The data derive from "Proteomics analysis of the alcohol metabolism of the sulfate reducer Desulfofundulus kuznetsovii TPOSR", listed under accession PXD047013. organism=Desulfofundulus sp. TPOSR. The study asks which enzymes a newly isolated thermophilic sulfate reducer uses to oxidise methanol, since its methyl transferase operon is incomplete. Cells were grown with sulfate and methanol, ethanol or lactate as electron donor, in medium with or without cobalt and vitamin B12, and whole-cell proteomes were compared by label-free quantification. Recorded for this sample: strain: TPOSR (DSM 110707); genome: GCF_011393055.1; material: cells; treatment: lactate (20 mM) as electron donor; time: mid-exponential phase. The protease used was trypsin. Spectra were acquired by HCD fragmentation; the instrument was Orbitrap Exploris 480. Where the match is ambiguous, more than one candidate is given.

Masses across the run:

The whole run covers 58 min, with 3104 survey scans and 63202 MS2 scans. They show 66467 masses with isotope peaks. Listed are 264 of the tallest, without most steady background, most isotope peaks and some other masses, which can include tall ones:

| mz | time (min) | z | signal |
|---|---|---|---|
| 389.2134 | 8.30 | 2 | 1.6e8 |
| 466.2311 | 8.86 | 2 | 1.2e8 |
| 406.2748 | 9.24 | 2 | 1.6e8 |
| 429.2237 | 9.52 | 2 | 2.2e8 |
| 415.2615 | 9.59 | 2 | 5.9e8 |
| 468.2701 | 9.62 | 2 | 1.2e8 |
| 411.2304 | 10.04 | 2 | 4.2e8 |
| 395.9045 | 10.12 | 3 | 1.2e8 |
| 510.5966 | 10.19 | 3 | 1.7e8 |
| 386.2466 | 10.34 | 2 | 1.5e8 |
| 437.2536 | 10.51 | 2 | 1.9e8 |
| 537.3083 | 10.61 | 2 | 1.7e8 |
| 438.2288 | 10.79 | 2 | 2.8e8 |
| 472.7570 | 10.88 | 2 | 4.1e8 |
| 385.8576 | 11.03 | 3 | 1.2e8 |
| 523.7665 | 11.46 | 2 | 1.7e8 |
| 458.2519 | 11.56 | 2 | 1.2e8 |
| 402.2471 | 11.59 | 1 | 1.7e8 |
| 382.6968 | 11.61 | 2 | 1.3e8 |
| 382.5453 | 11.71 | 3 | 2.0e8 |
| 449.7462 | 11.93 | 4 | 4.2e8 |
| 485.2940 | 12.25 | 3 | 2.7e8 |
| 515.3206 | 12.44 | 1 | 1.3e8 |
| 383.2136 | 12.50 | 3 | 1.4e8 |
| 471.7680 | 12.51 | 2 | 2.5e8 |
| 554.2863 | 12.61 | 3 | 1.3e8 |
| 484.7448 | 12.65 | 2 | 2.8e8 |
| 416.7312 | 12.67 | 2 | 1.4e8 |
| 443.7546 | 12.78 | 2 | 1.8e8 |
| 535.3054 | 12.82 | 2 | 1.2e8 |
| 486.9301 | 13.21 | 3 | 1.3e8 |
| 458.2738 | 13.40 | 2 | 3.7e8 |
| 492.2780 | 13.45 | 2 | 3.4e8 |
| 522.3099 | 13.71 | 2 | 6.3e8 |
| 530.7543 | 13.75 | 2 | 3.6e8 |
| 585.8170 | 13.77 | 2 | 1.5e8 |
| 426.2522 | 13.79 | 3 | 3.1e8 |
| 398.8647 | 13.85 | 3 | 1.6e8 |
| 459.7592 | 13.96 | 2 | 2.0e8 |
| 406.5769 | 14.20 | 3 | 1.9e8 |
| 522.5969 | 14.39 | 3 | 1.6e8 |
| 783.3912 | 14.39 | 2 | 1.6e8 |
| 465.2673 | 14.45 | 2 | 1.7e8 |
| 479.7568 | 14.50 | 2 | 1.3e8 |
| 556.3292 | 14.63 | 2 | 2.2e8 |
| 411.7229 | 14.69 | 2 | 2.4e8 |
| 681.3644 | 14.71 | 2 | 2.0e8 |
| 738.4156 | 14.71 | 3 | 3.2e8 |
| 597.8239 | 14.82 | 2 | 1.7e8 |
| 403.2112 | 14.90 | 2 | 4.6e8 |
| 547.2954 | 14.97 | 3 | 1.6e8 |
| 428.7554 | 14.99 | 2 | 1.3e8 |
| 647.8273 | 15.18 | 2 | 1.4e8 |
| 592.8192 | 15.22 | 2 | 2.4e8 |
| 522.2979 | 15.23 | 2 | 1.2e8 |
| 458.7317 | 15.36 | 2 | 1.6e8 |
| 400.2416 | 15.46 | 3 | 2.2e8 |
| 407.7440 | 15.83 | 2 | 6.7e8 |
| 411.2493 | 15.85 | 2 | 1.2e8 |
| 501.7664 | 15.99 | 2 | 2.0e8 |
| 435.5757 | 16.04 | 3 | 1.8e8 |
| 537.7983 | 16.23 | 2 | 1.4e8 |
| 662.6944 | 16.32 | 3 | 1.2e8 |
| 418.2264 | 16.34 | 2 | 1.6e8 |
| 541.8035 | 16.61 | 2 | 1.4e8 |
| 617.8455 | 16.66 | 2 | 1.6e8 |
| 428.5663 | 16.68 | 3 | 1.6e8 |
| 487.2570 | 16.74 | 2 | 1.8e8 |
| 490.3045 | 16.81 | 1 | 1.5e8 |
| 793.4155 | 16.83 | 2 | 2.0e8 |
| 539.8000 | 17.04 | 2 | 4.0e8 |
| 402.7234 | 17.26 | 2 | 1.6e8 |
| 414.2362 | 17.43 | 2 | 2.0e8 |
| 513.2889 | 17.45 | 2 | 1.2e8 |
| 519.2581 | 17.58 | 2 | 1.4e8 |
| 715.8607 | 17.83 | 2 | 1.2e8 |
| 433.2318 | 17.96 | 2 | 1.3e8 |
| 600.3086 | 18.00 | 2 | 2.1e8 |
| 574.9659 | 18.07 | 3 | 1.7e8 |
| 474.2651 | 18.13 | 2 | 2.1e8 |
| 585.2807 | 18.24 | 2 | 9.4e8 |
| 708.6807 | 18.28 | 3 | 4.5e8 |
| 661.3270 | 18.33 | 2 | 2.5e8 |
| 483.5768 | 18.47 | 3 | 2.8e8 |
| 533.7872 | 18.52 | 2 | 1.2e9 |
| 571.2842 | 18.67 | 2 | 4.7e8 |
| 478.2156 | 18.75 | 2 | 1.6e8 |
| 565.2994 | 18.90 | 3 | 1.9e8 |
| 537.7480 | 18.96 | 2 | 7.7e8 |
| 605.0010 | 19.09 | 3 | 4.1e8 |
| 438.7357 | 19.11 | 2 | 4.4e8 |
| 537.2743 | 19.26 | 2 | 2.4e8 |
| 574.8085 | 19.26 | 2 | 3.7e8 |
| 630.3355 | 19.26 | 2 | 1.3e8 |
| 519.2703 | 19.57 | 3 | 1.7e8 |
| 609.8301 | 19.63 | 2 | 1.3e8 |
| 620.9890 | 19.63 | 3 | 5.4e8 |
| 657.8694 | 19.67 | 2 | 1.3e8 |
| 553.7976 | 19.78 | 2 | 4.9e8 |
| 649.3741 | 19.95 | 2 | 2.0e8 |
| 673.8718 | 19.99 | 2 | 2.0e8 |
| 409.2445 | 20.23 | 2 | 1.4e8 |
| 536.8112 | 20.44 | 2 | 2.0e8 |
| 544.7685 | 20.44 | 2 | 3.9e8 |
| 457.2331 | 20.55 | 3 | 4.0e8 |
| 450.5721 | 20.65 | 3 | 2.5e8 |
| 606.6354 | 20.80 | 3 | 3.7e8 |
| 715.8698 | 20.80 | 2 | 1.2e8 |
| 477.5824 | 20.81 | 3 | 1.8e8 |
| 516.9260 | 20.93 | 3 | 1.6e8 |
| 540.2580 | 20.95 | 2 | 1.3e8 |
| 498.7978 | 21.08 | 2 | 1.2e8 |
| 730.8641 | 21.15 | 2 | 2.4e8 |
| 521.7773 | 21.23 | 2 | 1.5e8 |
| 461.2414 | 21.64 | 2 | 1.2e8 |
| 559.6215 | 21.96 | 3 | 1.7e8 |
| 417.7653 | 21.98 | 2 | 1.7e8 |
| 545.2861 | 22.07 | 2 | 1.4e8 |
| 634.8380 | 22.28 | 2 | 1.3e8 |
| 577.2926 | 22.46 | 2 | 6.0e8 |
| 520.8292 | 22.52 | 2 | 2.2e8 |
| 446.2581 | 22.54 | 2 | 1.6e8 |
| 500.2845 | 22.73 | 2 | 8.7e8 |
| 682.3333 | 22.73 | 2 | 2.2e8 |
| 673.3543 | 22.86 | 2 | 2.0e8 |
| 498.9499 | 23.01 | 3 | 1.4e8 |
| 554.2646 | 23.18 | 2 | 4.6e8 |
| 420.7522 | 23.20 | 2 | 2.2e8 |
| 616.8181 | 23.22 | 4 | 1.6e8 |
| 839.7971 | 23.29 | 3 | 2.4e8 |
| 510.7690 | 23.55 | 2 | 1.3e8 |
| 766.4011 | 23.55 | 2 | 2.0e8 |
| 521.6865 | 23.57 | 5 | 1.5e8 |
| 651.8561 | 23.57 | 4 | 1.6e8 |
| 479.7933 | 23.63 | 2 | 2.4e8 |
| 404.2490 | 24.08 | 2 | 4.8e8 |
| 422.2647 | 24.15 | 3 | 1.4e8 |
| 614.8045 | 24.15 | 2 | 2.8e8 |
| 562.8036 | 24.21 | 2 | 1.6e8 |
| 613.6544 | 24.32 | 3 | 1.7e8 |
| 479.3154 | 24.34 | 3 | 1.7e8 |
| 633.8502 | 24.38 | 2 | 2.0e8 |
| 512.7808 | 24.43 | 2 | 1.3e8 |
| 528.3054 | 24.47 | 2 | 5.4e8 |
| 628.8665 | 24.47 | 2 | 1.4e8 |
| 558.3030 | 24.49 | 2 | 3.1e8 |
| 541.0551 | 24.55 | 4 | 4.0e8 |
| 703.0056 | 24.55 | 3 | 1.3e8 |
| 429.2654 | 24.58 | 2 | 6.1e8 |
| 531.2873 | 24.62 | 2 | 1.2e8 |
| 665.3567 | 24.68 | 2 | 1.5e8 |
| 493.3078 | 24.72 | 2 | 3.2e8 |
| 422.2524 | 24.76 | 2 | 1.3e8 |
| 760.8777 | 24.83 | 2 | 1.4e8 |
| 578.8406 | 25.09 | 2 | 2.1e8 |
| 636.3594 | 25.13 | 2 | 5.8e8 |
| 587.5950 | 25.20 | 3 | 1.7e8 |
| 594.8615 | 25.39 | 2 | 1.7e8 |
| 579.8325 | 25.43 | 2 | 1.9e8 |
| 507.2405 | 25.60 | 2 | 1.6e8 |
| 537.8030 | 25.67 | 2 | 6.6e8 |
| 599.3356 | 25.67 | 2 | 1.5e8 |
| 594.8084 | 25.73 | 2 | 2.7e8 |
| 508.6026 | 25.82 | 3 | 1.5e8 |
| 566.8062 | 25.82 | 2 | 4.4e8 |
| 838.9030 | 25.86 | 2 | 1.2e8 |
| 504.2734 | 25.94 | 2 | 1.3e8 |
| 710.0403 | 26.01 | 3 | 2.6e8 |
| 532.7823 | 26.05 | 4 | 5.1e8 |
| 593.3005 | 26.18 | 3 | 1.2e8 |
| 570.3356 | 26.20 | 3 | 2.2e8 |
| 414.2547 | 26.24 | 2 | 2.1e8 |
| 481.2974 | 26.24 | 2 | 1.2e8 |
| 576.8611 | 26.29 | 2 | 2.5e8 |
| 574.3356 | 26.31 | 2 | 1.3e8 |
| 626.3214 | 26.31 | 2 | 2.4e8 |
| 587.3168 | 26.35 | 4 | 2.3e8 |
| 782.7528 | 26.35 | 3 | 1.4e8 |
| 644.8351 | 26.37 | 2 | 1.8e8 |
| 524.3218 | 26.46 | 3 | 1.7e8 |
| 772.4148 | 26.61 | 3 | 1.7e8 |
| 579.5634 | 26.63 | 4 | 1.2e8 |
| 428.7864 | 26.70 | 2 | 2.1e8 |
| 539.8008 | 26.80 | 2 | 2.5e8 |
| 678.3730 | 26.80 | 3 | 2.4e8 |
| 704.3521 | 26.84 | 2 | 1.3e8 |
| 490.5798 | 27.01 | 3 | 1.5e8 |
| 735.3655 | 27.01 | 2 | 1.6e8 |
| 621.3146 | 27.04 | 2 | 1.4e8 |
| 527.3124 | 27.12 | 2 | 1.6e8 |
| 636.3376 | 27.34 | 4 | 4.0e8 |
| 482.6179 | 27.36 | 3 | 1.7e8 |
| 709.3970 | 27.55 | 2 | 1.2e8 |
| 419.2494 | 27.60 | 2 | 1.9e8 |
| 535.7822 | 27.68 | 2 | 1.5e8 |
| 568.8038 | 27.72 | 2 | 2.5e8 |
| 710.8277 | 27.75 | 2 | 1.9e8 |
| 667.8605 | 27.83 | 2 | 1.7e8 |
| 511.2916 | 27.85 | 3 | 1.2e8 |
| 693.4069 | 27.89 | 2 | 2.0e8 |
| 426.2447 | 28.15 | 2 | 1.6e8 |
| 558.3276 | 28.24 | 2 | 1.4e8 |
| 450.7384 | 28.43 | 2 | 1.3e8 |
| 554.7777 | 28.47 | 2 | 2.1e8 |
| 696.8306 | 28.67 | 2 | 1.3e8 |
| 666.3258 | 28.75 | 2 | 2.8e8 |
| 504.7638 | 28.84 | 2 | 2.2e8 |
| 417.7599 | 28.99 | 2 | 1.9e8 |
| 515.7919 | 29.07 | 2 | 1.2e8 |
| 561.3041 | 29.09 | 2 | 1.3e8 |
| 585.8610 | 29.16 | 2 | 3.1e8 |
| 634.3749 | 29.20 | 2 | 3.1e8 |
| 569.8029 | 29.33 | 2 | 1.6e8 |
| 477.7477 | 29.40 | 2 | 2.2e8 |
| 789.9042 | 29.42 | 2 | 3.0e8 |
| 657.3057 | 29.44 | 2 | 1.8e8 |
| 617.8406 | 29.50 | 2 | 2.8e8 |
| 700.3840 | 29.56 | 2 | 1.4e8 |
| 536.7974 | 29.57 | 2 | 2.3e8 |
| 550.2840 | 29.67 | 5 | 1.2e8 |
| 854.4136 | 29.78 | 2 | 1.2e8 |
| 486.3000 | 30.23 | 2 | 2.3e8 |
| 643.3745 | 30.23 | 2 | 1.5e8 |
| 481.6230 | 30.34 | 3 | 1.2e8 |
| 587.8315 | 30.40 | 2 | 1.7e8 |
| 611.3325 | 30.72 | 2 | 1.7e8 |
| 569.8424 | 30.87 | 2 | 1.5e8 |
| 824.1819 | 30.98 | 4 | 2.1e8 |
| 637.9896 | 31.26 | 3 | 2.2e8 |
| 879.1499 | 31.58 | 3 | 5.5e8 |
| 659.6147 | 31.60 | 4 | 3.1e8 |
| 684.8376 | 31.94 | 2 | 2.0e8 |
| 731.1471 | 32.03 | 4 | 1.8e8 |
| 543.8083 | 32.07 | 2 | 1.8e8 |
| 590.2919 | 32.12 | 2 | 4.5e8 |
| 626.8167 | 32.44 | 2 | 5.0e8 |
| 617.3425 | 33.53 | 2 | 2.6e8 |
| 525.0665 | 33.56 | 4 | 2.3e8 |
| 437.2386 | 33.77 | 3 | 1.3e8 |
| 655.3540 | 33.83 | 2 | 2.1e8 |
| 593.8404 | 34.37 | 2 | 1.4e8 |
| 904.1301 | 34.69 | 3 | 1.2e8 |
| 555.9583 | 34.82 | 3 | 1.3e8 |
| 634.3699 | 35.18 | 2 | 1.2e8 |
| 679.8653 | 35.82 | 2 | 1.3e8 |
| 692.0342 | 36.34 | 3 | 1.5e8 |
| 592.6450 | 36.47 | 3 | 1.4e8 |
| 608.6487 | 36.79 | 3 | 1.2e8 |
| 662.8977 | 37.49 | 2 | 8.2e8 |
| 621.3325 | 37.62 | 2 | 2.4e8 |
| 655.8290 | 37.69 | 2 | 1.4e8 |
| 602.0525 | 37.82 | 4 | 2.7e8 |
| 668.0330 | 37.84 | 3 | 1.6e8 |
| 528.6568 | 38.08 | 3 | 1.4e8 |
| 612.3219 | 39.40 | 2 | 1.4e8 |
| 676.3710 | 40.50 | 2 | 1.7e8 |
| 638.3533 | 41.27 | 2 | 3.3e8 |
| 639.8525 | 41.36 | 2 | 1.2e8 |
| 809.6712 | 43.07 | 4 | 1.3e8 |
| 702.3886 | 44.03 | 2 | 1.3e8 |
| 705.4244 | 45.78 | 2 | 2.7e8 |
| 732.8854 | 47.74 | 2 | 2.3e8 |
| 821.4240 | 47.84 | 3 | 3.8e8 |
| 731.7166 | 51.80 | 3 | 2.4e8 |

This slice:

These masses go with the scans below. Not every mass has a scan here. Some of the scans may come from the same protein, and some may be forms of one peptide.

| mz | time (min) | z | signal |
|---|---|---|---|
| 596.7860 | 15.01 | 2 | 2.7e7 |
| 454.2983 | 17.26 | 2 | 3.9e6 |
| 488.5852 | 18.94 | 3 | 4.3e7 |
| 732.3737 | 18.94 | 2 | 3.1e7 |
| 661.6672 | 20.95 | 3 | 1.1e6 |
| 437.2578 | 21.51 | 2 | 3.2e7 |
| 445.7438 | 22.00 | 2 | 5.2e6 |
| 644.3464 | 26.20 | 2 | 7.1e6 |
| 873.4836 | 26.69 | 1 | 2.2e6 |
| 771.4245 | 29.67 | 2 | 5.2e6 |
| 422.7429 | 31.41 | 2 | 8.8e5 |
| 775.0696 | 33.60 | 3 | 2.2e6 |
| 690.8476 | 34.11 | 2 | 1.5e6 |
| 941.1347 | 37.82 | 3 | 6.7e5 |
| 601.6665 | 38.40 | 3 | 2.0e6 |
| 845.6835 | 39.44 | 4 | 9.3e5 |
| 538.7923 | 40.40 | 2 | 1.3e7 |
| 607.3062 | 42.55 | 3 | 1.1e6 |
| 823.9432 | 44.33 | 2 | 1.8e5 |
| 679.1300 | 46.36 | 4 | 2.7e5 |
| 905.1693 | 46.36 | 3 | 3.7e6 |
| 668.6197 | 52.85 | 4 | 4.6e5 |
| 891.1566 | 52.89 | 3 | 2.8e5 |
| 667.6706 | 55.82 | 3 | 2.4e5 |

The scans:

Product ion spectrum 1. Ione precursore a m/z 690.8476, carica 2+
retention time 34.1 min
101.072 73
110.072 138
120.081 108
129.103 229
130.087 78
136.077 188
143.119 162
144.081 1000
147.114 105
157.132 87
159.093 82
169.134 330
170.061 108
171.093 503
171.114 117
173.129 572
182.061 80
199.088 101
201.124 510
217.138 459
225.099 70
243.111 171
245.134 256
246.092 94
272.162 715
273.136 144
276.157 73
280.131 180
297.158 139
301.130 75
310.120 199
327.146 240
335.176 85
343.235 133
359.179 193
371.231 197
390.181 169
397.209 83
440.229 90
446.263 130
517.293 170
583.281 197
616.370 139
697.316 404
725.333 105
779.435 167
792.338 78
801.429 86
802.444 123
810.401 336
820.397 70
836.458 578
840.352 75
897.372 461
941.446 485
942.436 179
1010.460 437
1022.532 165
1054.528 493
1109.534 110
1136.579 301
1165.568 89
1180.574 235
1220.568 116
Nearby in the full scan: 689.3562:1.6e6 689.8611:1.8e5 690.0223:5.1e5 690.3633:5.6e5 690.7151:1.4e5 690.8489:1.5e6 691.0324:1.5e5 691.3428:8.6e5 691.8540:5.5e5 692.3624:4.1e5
Matched peaks: 243.11 = y2; 390.18 = y3; 725.33 = y6; 840.35 = y7; 897.37 = y8; 1010.46 = y9; 1109.53 = y10; 1180.57 = y11; 201.12 = b2; 272.16 = b3; 371.23 = b4; 225.10 = y2-H2O; 173.13 = a2; 343.24 = a4; 110.07 = imm H; 120.08 = imm F
Best hit: TVAVIGDSTFFHS
Reliability: secure, 99%
Could also be: none close

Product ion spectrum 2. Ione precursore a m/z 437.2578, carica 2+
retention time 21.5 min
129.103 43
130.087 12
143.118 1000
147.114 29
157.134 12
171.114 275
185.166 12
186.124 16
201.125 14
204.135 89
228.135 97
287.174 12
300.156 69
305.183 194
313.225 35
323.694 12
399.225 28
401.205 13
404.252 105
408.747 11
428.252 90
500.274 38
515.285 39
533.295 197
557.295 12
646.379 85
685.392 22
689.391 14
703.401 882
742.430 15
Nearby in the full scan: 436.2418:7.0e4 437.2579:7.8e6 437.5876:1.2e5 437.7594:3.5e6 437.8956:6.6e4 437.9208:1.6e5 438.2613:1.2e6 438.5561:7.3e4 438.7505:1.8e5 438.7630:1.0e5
Matched peaks: 147.11 = y1; 204.14 = y2; 305.18 = y3; 404.25 = y4; 533.30 = y5; 646.38 = y6; 323.69 = y6²⁺; 703.40 = y7; 408.75 = y8²⁺; 171.11 = b2; 228.14 = b3; 129.10 = y1-H2O; 130.09 = y1-NH3; 186.12 = y2-H2O; 287.17 = y3-H2O; 515.29 = y5-H2O; 685.39 = y7-H2O; 143.12 = a2; 428.25 = precursor-H2O²⁺; 201.13 = internal-VT; 300.16 = internal-GLE; 399.23 = internal-GLEV
Best hit: GLGLEVTGK
Reliability: secure, 99%
Could also be: none close

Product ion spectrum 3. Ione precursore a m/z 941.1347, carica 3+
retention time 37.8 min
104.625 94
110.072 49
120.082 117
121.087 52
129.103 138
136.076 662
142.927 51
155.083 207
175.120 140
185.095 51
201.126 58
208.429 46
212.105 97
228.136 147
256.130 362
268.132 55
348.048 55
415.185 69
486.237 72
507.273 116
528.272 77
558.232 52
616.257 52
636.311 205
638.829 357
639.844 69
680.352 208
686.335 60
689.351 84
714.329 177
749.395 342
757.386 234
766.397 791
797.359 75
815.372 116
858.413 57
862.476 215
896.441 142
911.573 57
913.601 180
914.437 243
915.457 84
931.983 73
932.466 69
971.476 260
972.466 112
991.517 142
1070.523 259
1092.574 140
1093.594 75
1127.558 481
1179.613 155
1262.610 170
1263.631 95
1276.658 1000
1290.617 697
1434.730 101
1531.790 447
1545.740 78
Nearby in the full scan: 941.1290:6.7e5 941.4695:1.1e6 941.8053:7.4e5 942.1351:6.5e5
Matched peaks: 175.12 = y1; 507.27 = y4; 636.31 = y5; 749.40 = y6; 862.48 = y7; 991.52 = y8; 1092.57 = y9; 1179.61 = y10; 1276.66 = y11; 638.83 = y11²⁺; 689.35 = y12²⁺; 1434.73 = y13; 1531.79 = y14; 766.40 = y14²⁺; 558.23 = b5; 714.33 = b7; 815.37 = b8; 914.44 = b9; 971.48 = b10; 486.24 = b10²⁺; 1070.52 = b11; 1127.56 = b12; 1290.62 = b13; 1545.74 = b16; 680.35 = y12-H2O²⁺; 757.39 = y14-H2O²⁺; 797.36 = b8-H2O; 896.44 = b9-H2O; 155.08 = internal-PG; 185.10 = internal-PS; 201.13 = internal-VT; 256.13 = internal-PGT; 415.19 = internal-PSTE; 528.27 = internal-PSTEI; 110.07 = imm H; 120.08 = imm F; 136.08 = imm Y
Best hit: GAYEHGVTVGVGYPGTPSTEILENFAR
Reliability: secure, 99%
Could also be: none close

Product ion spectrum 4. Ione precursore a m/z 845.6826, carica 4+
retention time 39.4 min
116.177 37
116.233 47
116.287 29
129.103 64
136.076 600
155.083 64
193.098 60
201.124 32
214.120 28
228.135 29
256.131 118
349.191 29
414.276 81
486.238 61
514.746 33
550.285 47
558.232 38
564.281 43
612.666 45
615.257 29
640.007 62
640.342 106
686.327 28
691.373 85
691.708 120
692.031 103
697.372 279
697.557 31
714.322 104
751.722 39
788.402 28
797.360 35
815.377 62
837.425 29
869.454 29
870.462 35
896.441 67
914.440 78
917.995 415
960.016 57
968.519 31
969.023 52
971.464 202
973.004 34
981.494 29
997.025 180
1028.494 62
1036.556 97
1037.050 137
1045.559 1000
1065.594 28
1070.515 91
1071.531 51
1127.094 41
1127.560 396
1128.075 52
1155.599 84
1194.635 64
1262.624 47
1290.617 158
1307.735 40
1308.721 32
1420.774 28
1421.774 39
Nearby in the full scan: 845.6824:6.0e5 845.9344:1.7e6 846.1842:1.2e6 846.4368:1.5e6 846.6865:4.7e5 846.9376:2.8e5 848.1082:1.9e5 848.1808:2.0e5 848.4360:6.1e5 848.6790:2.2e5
Compared with scan 3, this peptide measures about 558.32 Da heavier. Shared peaks include scan 3's b7, b8, b9, b10, b10²⁺, b11, b12 and b13. Shifted by that mass, divided by the ion's charge: that scan's y4 to 1065.59 (y9 here), y5 to 1194.64 (y10 here), y6 to 1307.74 (y11 here), y7 to 1420.77 (y12 here), y11²⁺ to 918.00 (y16²⁺ here).
Matched peaks: 414.28 = y4; 1065.59 = y9; 1194.64 = y10; 1307.74 = y11; 1420.77 = y12; 869.45 = y15²⁺; 918.00 = y16²⁺; 968.52 = y17²⁺; 997.03 = y18²⁺; 1045.56 = y19²⁺; 697.37 = y19³⁺; 1127.09 = y20²⁺; 751.72 = y20³⁺; 1155.60 = y21²⁺; 558.23 = b5; 615.26 = b6; 714.32 = b7; 815.38 = b8; 914.44 = b9; 971.46 = b10; 486.24 = b10²⁺; 1070.52 = b11; 1127.56 = b12; 564.28 = b12²⁺; 1290.62 = b13; 129.10 = y1-H2O; 960.02 = y17-NH3²⁺; 1036.56 = y19-H2O²⁺; 1037.05 = y19-NH3²⁺; 797.36 = b8-H2O; 896.44 = b9-H2O; 686.33 = a7; 1262.62 = a13; 155.08 = internal-PG; 201.12 = internal-VT; 214.12 = internal-GVG; 256.13 = internal-PGT; 136.08 = imm Y; 969.02 = y17²⁺ M+1; 1421.77 = y12 M+1
Best hit: GAYEHGVTVGVGYPGTPSTEILENFARYPGIK
Reliability: secure, 99%
Could also be: none close

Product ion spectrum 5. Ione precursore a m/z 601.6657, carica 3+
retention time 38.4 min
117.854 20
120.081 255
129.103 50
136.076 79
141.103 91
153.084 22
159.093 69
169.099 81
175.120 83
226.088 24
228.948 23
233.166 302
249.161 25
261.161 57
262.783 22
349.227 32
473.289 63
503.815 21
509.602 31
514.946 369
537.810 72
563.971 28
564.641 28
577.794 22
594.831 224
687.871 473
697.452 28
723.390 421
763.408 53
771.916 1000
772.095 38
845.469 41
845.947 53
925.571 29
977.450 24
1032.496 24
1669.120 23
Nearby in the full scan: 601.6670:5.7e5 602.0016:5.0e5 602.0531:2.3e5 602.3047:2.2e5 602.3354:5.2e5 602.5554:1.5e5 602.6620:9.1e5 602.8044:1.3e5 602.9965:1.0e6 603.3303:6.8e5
Matched peaks: 175.12 = y1; 697.45 = y6; 349.23 = y6²⁺; 473.29 = y8²⁺; 537.81 = y9²⁺; 594.83 = y10²⁺; 687.87 = y11²⁺; 723.39 = y12²⁺; 771.92 = y13²⁺; 514.95 = y13³⁺; 563.97 = y14³⁺; 261.16 = b2; 763.41 = y13-NH3²⁺; 233.17 = a2; 141.10 = internal-PA-CO; 169.10 = internal-PA; 120.08 = imm F; 159.09 = imm W
Best hit: IFPAWNEFTPGLVRR
Reliability: secure, 99%
Could also be: none close

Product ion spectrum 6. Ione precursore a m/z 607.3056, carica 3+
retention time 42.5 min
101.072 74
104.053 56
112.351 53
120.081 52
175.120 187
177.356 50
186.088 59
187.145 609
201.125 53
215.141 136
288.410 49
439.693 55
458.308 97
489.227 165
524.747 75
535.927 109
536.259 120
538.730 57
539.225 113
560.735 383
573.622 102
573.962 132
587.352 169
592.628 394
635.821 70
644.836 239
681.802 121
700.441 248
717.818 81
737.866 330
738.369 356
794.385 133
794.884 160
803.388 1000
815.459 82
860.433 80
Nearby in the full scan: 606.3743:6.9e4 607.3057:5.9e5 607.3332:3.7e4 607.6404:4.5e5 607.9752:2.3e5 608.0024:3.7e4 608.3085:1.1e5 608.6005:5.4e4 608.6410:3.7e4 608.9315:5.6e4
Matched peaks: 175.12 = y1; 458.31 = y4; 587.35 = y5; 700.44 = y6; 644.84 = y12²⁺; 737.87 = y14²⁺; 803.39 = y15²⁺; 535.93 = y15³⁺; 573.62 = y16³⁺; 215.14 = b2; 635.82 = y12-H2O²⁺; 794.39 = y15-H2O²⁺; 794.88 = y15-NH3²⁺; 187.15 = a2; 104.05 = imm M; 536.26 = y15³⁺ M+1; 573.96 = y16³⁺ M+1; 738.37 = y14²⁺ M+1
Best hit: TLMGEPAPAVDLEALVR + a calcium ion in place of two protons (+37.947 Da) (site open)
Reliability: uncertain, 40%
Could also be: none close

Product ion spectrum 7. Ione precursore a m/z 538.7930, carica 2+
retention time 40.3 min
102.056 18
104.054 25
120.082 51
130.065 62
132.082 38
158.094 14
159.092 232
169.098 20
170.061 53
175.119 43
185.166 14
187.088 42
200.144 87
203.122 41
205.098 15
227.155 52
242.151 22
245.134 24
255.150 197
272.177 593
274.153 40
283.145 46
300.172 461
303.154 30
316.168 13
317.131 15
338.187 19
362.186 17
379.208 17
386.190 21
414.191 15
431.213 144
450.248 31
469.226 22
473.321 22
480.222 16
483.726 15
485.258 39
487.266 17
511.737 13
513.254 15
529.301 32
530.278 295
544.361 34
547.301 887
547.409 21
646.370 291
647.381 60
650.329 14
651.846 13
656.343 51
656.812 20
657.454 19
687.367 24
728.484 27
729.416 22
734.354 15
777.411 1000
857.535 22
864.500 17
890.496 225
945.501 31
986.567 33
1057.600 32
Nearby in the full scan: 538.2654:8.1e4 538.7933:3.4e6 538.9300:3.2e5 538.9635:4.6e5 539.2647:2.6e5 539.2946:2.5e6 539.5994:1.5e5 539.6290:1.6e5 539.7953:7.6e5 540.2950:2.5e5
Matched peaks: 175.12 = y1; 379.21 = y3; 450.25 = y4; 547.30 = y5; 274.15 = y5²⁺; 646.37 = y6; 777.41 = y7; 890.50 = y8; 300.17 = b2; 431.21 = b3; 530.28 = b4; 158.09 = y1-NH3; 362.19 = y3-NH3; 272.18 = a2; 169.10 = internal-PA; 205.10 = internal-FG; 245.13 = internal-LM; 316.17 = internal-PAF; 104.05 = imm M; 120.08 = imm F; 159.09 = imm W
Best hit: WLMVPAFGR
Reliability: secure, 99%
Could also be: none close

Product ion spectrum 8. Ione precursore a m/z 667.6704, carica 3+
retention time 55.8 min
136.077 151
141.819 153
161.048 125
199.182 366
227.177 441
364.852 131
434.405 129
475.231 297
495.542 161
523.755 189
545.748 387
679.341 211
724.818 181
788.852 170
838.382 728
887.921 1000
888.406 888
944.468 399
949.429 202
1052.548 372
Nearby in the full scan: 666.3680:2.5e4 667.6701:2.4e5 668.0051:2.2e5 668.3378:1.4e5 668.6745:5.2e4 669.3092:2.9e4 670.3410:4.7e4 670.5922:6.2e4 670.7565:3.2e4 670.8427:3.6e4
Matched peaks: 679.34 = y5; 1052.55 = y8; 788.85 = y12²⁺; 838.38 = y13²⁺; 887.92 = y14²⁺; 944.47 = y15²⁺; 227.18 = b2; 199.18 = a2; 136.08 = imm Y
Best hit: LLVVEELDPYIEEFVR plus a calcium ion in place of two protons (+37.947 Da), site not determined
Reliability: uncertain, 40%
Could also be: none close

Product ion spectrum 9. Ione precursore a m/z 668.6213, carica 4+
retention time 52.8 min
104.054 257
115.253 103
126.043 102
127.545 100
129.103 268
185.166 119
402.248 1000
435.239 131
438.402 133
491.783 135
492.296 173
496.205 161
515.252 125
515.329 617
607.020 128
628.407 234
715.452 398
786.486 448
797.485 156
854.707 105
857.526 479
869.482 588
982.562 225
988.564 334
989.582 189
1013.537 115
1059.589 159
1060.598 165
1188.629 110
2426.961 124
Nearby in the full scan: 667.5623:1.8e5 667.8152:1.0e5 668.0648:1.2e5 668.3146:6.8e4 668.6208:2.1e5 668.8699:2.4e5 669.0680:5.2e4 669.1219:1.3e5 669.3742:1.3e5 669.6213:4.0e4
Matched peaks: 402.25 = y4; 515.33 = y5; 628.41 = y6; 715.45 = y7; 786.49 = y8; 857.53 = y9; 988.56 = y10; 1059.59 = y11; 869.48 = b9; 435.24 = b9²⁺; 982.56 = b10; 491.78 = b10²⁺; 1013.54 = b23-H2O²⁺; 185.17 = a2; 104.05 = imm M; 1060.60 = y11 M+1
Best hit: LVKEGEAAALVSAGSTGAAMAASLLGLGR
Reliability: probable, 90%
Could also be: none close

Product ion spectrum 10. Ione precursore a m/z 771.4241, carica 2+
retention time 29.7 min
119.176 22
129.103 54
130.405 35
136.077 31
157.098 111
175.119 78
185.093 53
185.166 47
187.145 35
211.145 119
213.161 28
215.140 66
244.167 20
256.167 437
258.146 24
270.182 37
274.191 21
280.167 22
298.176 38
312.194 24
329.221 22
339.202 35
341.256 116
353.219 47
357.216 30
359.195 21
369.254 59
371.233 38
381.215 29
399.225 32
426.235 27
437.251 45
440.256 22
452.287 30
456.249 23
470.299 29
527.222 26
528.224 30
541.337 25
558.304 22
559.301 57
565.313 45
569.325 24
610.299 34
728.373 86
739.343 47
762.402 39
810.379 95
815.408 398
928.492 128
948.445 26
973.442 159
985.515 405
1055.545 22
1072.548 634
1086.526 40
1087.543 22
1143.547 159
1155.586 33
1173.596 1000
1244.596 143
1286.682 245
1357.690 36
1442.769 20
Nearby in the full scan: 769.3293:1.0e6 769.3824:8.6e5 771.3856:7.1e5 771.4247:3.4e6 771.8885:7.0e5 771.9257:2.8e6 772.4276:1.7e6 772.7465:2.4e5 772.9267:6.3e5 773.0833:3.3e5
Matched peaks: 175.12 = y1; 274.19 = y2; 437.25 = y3; 565.31 = y4; 728.37 = y5; 815.41 = y6; 928.49 = y7; 985.52 = y8; 1072.55 = y9; 1173.60 = y10; 1286.68 = y11; 1442.77 = y13; 157.10 = b2; 256.17 = b3; 369.25 = b4; 470.30 = b5; 1155.59 = y10-H2O; 452.29 = b5-H2O; 129.10 = a2; 341.26 = a4; 185.17 = internal-VI-CO; 187.15 = internal-IT-CO; 213.16 = internal-VI; 215.14 = internal-IT; 258.15 = internal-SGI; 270.18 = internal-GVI; 359.20 = internal-ITSG; 371.23 = internal-GVIT; 136.08 = imm Y
Best hit: VGVITSGISYQYVR
Reliability: secure, 99%
Could also be: none close
Probable co-eluting peptide: SPLTGLYAESYAGGR, charge 2, m/z 771.39; its peaks: 185.09 = b2; 298.18 = b3; 399.23 = b4; 456.25 = b5; 610.30 = y6; 739.34 = y7; 810.38 = y8; 973.44 = y9; 1086.53 = y10; 1143.55 = y11; 1244.60 = y12

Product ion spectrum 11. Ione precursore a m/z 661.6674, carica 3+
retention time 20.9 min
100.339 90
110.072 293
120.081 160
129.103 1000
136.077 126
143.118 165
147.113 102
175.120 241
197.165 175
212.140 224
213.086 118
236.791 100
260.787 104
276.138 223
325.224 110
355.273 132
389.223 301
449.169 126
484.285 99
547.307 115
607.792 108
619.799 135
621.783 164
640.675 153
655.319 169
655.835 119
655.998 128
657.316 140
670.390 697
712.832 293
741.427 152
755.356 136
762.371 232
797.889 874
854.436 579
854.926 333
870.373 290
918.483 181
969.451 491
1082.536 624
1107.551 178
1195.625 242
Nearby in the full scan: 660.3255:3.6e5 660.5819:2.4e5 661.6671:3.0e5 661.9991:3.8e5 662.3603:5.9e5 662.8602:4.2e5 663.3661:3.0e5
Matched peaks: 175.12 = y1; 670.39 = y6; 741.43 = y7; 1107.55 = y11; 619.80 = y12²⁺; 655.32 = y13²⁺; 712.83 = y14²⁺; 762.37 = y15²⁺; 797.89 = y16²⁺; 854.44 = y17²⁺; 918.48 = y18²⁺; 276.14 = b2; 389.22 = b3; 621.78 = b12²⁺; 657.32 = b13²⁺; 212.14 = b2-CH4SO; 325.22 = b3-CH4SO; 656.00 = precursor-NH3³⁺; 110.07 = imm H
Best hit: M[Oxidation]KIAVDAMGGDHAPGEIVR
Reliability: secure, 99%
Could also be: none close
Probable co-eluting peptide: KIIVDTYGGMAR, charge 2, m/z 662.36; its peaks: 355.27 = b3; 755.36 = y7; 969.45 = y9; 1082.54 = y10; 1195.63 = y11

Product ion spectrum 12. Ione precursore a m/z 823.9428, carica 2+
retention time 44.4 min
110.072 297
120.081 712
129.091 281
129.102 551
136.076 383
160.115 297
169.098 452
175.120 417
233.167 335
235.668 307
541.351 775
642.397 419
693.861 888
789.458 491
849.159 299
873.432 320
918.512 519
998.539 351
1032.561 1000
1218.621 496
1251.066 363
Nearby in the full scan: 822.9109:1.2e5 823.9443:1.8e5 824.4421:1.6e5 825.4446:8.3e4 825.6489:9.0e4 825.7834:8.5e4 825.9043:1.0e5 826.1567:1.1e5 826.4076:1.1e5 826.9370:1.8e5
Compared with scan 5, the neutral mass is about 156.10 Da lighter. Shared peaks include that scan's y1. Shifted by that mass, divided by the ion's charge: that scan's y6 to 541.35 (y5 here), y13²⁺ to 693.86 (y12²⁺ here).
Matched peaks: 175.12 = y1; 541.35 = y5; 642.40 = y6; 789.46 = y7; 918.51 = y8; 1032.56 = y9; 1218.62 = y10; 693.86 = y12²⁺; 233.17 = a2; 169.10 = internal-PA; 120.08 = imm F
Best hit: IFPAWNEFTPGLVR
Reliability: secure, 99%
Could also be: none close

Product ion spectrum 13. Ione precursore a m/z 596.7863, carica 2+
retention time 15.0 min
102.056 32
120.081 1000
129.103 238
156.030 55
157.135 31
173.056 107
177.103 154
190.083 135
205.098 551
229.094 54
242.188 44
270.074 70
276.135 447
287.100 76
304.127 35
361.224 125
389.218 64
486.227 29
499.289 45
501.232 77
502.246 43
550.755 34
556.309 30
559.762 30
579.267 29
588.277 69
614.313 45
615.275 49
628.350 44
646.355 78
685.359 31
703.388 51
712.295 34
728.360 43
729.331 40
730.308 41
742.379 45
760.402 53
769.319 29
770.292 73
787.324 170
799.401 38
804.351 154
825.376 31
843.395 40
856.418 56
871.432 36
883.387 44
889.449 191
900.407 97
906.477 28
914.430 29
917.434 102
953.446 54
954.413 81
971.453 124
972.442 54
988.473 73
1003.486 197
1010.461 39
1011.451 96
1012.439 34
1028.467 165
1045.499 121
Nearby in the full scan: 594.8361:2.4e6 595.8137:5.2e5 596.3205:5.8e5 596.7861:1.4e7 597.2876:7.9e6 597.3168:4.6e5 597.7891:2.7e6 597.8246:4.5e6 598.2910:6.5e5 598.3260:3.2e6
Matched peaks: 190.08 = y2; 304.13 = y3; 804.35 = y8; 917.43 = y9; 988.47 = y10; 1045.50 = y11; 205.10 = b2; 276.14 = b3; 389.22 = b4; 646.36 = b6; 703.39 = b7; 760.40 = b8; 889.45 = b9; 1003.49 = b10; 502.25 = b10²⁺; 173.06 = y2-NH3; 287.10 = y3-NH3; 787.32 = y8-NH3; 900.41 = y9-NH3; 971.45 = y10-NH3; 486.23 = y10-NH3²⁺; 1028.47 = y11-NH3; 628.35 = b6-H2O; 871.43 = b9-H2O; 550.76 = b11-NH3²⁺; 177.10 = a2; 361.22 = a4; 588.28 = precursor-NH3²⁺; 229.09 = internal-NN; 242.19 = internal-LK; 102.06 = imm E; 120.08 = imm F
Best hit: FGALKEGGENNG
Reliability: secure, 99%
Could also be: none close

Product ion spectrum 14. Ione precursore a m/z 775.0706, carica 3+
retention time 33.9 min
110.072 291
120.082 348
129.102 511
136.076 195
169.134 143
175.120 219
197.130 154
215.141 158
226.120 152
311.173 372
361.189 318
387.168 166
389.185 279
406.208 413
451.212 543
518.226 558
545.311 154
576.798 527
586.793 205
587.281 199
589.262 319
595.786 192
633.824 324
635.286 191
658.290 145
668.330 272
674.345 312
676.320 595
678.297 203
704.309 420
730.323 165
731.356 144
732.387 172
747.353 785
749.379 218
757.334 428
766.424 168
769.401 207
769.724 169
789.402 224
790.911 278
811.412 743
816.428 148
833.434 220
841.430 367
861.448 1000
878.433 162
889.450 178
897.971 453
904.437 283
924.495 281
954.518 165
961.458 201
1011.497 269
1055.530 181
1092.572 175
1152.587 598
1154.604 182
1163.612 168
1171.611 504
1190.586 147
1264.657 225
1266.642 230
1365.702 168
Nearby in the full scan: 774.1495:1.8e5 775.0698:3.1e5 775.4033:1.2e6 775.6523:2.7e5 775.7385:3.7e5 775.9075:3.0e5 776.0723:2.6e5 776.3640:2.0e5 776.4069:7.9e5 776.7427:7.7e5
Matched peaks: 175.12 = y1; 361.19 = y3; 545.31 = y5; 674.35 = y6; 811.41 = y7; 406.21 = y7²⁺; 924.50 = y8; 1055.53 = y9; 1152.59 = y10; 576.80 = y10²⁺; 1266.64 = y11; 633.82 = y11²⁺; 1365.70 = y12; 635.29 = b5; 861.45 = b7; 1171.61 = b10; 1154.60 = b10-NH3; 816.43 = b14-H2O²⁺; 769.40 = precursor-NH3³⁺; 311.17 = internal-PVN; 110.07 = imm H; 136.08 = imm Y
Best hit: ERGYEIIPVNPMIHEALGER
Reliability: secure, 99%
Could also be: none close

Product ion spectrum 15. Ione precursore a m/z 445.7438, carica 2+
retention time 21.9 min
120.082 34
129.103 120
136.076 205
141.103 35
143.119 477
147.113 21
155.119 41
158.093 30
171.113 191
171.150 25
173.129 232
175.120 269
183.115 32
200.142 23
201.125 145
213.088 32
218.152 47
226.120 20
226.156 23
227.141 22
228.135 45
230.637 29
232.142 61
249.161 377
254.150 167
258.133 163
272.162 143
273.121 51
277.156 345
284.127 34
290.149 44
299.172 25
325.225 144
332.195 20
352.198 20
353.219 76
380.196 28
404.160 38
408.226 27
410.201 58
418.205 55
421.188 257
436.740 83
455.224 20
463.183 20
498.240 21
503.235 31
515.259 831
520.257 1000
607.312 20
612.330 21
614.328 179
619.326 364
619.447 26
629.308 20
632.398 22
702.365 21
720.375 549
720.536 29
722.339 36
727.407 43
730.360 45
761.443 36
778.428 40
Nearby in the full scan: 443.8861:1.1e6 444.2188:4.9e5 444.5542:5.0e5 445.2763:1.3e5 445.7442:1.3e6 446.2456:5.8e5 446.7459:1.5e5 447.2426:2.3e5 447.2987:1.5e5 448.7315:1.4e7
Matched peaks: 175.12 = y1; 290.15 = y2; 421.19 = y3; 520.26 = y4; 619.33 = y5; 720.38 = y6; 171.11 = b2; 272.16 = b3; 158.09 = y1-NH3; 273.12 = y2-NH3; 404.16 = y3-NH3; 503.24 = y4-NH3; 702.37 = y6-H2O; 408.23 = y7-H2O²⁺; 254.15 = b3-H2O; 353.22 = b4-H2O; 143.12 = a2; 436.74 = precursor-H2O²⁺; 173.13 = internal-TV-CO; 183.12 = internal-TV-H2O; 201.13 = internal-TV
Best hit: GLTVVMDR
Reliability: secure, 99%
Could also be: none close

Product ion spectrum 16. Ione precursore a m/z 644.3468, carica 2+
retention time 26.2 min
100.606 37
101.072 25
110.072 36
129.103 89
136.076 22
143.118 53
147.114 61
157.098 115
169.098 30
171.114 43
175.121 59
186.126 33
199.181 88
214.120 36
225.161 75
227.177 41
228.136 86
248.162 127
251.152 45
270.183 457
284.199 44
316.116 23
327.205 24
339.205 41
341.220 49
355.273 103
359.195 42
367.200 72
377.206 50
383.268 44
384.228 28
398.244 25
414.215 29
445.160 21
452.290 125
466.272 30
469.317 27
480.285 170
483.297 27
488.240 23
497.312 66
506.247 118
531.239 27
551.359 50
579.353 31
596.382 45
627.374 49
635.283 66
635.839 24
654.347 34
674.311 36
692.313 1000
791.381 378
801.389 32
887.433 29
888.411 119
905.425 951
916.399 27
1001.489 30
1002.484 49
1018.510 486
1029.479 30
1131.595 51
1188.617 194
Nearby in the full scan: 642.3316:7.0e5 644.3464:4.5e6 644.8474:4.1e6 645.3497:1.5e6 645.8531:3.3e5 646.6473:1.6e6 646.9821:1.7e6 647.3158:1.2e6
Matched peaks: 147.11 = y1; 248.16 = y2; 377.21 = y3; 506.25 = y4; 692.31 = y6; 791.38 = y7; 905.43 = y8; 1018.51 = y9; 1131.60 = y10; 1188.62 = y11; 157.10 = b2; 270.18 = b3; 383.27 = b4; 497.31 = b5; 596.38 = b6; 359.20 = y3-H2O; 488.24 = y4-H2O; 1001.49 = y9-NH3; 480.29 = b5-NH3; 579.35 = b6-NH3; 129.10 = a2; 355.27 = a4; 469.32 = a5; 635.84 = precursor-NH3²⁺; 143.12 = internal-GL-CO; 171.11 = internal-GL; 186.13 = internal-NV-CO; 199.18 = internal-LL-CO; 214.12 = internal-NV; 227.18 = internal-LL; 228.14 = internal-LN; 284.20 = internal-GLL; 316.12 = internal-GEE; 327.21 = internal-LNV; 341.22 = internal-LLN; 384.23 = internal-LNVG; 398.24 = internal-GLLN; 445.16 = internal-GEEE
Best hit: VGLLNVGEEETK
Reliability: secure, 99%
Could also be: none close

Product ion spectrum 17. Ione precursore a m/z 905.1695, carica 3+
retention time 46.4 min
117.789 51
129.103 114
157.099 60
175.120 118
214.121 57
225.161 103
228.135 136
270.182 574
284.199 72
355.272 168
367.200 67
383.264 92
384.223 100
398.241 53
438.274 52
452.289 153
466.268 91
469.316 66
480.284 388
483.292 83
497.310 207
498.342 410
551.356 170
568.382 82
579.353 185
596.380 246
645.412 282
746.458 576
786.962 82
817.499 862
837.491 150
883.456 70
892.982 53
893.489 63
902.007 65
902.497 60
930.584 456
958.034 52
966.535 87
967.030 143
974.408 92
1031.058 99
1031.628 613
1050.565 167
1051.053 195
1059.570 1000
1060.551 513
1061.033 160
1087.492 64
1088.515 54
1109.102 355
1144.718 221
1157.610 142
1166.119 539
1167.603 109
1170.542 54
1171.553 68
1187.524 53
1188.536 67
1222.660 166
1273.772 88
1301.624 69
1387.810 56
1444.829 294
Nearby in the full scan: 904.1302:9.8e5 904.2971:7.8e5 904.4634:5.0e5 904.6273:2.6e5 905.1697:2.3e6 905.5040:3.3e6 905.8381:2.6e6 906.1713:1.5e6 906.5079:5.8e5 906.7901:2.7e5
Relative to scan 16, this peptide measures about 1425.81 Da heavier. Recurring here: that scan's b2, b3, b4, b5 and b6.
Matched peaks: 175.12 = y1; 498.34 = y4; 645.41 = y5; 746.46 = y6; 817.50 = y7; 930.58 = y8; 1031.63 = y9; 1144.72 = y10; 1273.77 = y11; 1387.81 = y12; 1444.83 = y13; 786.96 = y14²⁺; 837.49 = y15²⁺; 902.01 = y16²⁺; 966.54 = y17²⁺; 1031.06 = y18²⁺; 1059.57 = y19²⁺; 1109.10 = y20²⁺; 1166.12 = y21²⁺; 1222.66 = y22²⁺; 157.10 = b2; 270.18 = b3; 383.26 = b4; 497.31 = b5; 596.38 = b6; 958.03 = y17-NH3²⁺; 1050.57 = y19-H2O²⁺; 1051.05 = y19-NH3²⁺; 1157.61 = y21-NH3²⁺; 480.28 = b5-NH3; 579.35 = b6-NH3; 893.49 = b9-H2O; 883.46 = b17-H2O²⁺; 129.10 = a2; 355.27 = a4; 469.32 = a5; 568.38 = a6; 214.12 = internal-NV; 228.14 = internal-LN; 284.20 = internal-GLL; 398.24 = internal-GLLN; 967.03 = y17²⁺ M+1
Best hit: VGLLNVGEEETKGNELTLATFPLLR
Reliability: secure, 99%
Could also be: none close

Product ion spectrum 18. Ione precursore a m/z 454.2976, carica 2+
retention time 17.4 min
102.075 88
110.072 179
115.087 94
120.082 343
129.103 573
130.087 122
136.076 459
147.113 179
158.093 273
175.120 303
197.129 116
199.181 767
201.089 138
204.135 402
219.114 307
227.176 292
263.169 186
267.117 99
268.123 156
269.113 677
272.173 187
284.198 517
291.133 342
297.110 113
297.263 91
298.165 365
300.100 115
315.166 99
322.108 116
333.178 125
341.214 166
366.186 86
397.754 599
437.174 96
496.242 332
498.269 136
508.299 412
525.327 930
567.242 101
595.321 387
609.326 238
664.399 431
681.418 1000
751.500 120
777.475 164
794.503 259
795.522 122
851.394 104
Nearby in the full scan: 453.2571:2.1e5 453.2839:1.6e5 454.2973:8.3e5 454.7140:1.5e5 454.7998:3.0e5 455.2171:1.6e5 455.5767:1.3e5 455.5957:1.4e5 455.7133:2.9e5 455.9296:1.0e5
Matched peaks: 175.12 = y1; 272.17 = y2; 525.33 = y4; 263.17 = y4²⁺; 681.42 = y6; 341.21 = y6²⁺; 794.50 = y7; 397.75 = y7²⁺; 227.18 = b2; 284.20 = b3; 158.09 = y1-NH3; 508.30 = y4-NH3; 664.40 = y6-NH3; 777.48 = y7-NH3; 199.18 = a2; 197.13 = internal-VP
Best hit: ILGVPRPR
Reliability: secure, 99%
Could also be: none close

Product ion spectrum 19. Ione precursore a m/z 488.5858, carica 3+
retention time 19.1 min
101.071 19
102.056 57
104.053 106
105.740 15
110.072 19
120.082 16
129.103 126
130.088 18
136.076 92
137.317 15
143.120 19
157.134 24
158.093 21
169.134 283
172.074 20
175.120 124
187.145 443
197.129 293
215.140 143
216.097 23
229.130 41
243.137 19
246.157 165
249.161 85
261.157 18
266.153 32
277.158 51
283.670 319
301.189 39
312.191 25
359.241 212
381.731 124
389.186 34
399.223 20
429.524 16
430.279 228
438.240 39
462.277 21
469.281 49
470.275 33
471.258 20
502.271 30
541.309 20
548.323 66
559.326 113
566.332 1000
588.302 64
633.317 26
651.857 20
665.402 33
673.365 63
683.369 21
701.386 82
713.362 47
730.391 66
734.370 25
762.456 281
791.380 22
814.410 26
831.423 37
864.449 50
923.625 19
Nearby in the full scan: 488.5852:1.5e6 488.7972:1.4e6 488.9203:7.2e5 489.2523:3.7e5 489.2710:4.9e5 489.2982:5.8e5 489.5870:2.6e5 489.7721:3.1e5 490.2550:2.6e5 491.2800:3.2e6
Matched peaks: 175.12 = y1; 246.16 = y2; 359.24 = y3; 430.28 = y4; 559.33 = y5; 673.37 = y6; 730.39 = y7; 831.42 = y8; 389.19 = b3; 502.27 = b4; 633.32 = b5; 734.37 = b6; 791.38 = b7; 158.09 = y1-NH3; 229.13 = y2-NH3; 541.31 = y5-H2O; 713.36 = y7-NH3; 814.41 = y8-NH3; 102.06 = imm E; 104.05 = imm M
Best hit: MKELMTGNEAIAR
Reliability: secure, 98%
Could also be: none close

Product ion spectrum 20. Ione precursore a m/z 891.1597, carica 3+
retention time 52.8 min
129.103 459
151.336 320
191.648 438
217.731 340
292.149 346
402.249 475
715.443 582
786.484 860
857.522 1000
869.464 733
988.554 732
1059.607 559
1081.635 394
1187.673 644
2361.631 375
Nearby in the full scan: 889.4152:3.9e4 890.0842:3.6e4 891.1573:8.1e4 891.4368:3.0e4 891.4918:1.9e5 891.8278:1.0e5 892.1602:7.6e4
Same neutral mass as scan 9, in a different charge state and at about the same time. Recurring here: that scan's b9, y4, y7, y8, y9, y10 and y11.
Matched peaks: 402.25 = y4; 715.44 = y7; 786.48 = y8; 857.52 = y9; 988.55 = y10; 1059.61 = y11; 1187.67 = y13; 869.46 = b9; 1081.64 = b11
Best hit: LVKEGEAAALVSAGSTGAAMAASLLGLGR
Reliability: probable, 90%
Could also be: none close

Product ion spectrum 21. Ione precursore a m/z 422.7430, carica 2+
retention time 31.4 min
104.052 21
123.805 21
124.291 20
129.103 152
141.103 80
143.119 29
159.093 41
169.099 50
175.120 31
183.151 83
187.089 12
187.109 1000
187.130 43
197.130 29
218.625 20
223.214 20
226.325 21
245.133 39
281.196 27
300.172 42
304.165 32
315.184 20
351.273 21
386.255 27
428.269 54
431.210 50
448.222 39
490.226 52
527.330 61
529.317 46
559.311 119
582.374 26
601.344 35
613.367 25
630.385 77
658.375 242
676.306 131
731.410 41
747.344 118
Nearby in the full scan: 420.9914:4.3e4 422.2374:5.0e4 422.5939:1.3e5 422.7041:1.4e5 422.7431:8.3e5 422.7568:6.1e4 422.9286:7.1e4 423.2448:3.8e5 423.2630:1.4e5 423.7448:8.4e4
Matched peaks: 187.11 = y2; 315.18 = b2; 428.27 = b3; 559.31 = b4; 658.38 = b5; 169.10 = y2-H2O; 630.39 = a5; 197.13 = internal-VP; 245.13 = internal-LM; 300.17 = internal-WL; 104.05 = imm M; 159.09 = imm W
Best hit: KWLMVPA
Reliability: probable, 90%
Could also be: none close

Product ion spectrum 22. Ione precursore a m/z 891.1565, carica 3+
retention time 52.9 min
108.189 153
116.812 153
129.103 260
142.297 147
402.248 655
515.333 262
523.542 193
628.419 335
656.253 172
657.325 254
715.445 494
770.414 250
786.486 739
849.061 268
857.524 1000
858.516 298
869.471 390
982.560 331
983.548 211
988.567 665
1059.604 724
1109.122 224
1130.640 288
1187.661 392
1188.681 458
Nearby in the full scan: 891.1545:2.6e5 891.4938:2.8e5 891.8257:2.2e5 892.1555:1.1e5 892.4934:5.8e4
The same neutral mass as scan 9, in a different charge state and at about the same time. The peaks in common include that scan's y4, y5, y6, y7, y8, y9, y10 and y11.
Matched peaks: 402.25 = y4; 515.33 = y5; 628.42 = y6; 715.45 = y7; 786.49 = y8; 857.52 = y9; 988.57 = y10; 1059.60 = y11; 1130.64 = y12; 1187.66 = y13; 869.47 = b9; 982.56 = b10
Best hit: LVKEGEAAALVSAGSTGAAMAASLLGLGR
Reliability: probable, 90%
Could also be: none close

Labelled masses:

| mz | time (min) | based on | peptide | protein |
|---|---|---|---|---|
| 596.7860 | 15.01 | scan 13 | FGALKEGGENNG | Indolepyruvate oxidoreductase subunit IorA (A0A1M6KAT7) |
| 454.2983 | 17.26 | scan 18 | ILGVPRPR | plsX |
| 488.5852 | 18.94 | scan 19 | MKELMTGNEAIAR | Indolepyruvate oxidoreductase subunit IorA (A0A1M6KAT7) |
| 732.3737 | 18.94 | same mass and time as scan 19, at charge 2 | MKELMTGNEAIAR | Indolepyruvate oxidoreductase subunit IorA (A0A1M6KAT7) |
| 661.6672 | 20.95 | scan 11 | M[Oxidation]KIAVDAMGGDHAPGEIVR | plsX |
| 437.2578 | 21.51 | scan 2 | GLGLEVTGK | Indolepyruvate oxidoreductase subunit IorA (A0A1M6KAT7) |
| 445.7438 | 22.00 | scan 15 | GLTVVMDR | CoA-binding domain-containing protein (A0A1M6K841) |
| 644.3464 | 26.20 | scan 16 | VGLLNVGEEETK | plsX |
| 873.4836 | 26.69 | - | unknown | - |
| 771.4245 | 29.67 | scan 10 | VGVITSGISYQYVR | Indolepyruvate oxidoreductase subunit IorA (A0A1M6KAT7) |
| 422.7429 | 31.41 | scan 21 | KWLMVPA | Indolepyruvate oxidoreductase subunit IorA (A0A1M6KAT7) |
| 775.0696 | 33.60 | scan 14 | ERGYEIIPVNPMIHEALGER | CoA-binding domain-containing protein (A0A1M6K841) |
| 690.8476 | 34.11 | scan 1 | TVAVIGDSTFFHS | Indolepyruvate oxidoreductase subunit IorA (A0A1M6KAT7) |
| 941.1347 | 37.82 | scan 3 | GAYEHGVTVGVGYPGTPSTEILENFAR | Indolepyruvate oxidoreductase subunit IorA (A0A1M6KAT7) |
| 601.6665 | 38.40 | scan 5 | IFPAWNEFTPGLVRR | Indolepyruvate oxidoreductase subunit IorA (A0A1M6KAT7) |
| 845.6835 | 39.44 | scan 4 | GAYEHGVTVGVGYPGTPSTEILENFARYPGIK | Indolepyruvate oxidoreductase subunit IorA (A0A1M6KAT7) |
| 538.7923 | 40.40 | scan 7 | WLMVPAFGR | Indolepyruvate oxidoreductase subunit IorA (A0A1M6KAT7) |
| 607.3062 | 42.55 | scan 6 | TLMGEPAPAVDLEALVR plus a calcium ion in place of two protons (+37.947 Da), site not determined (only a guess) | Indolepyruvate oxidoreductase subunit IorA (A0A1M6KAT7), if the peptide is right |
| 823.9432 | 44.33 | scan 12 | IFPAWNEFTPGLVR | Indolepyruvate oxidoreductase subunit IorA (A0A1M6KAT7) |
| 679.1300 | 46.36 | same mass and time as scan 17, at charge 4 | VGLLNVGEEETKGNELTLATFPLLR | plsX |
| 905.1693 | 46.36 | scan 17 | VGLLNVGEEETKGNELTLATFPLLR | plsX |
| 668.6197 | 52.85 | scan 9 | LVKEGEAAALVSAGSTGAAMAASLLGLGR | plsX |
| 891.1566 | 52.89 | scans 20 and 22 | LVKEGEAAALVSAGSTGAAMAASLLGLGR | plsX |
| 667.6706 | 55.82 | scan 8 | LLVVEELDPYIEEFVR, carrying a calcium ion in place of two protons (+37.947 Da) at an undetermined site (only a guess) | Indolepyruvate oxidoreductase subunit IorA (A0A1M6KAT7), if the peptide is right |

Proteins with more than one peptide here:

- Scans 1, 2, 3, 4, 5, 7, 10, 12, 13, 19 and 21: 11 peptides of Indolepyruvate oxidoreductase subunit IorA (SAMN02745219_02830, A0A1M6KAT7, Desulfofundulus thermosubterraneus). These scans cover residues 1-45, 188-197, 229-242, 290-298, 300-314, 421-433 and 586-597 of its 597 residues. Scans 6 and 8 may belong here too.
- Scans 9, 11, 16, 17, 18, 20 and 22: 5 peptides of Phosphate acyltransferase (plsX, A0A1M6ELE4, Desulfofundulus thermosubterraneus). These scans cover residues 1-19, 86-114 and 164-196 of its 336 residues.
- Scans 14 and 15: 2 peptides of CoA-binding domain-containing protein (SAMN02745219_02814, A0A1M6K841, Desulfofundulus thermosubterraneus). These scans cover residues 42-61 and 120-127 of its 141 residues.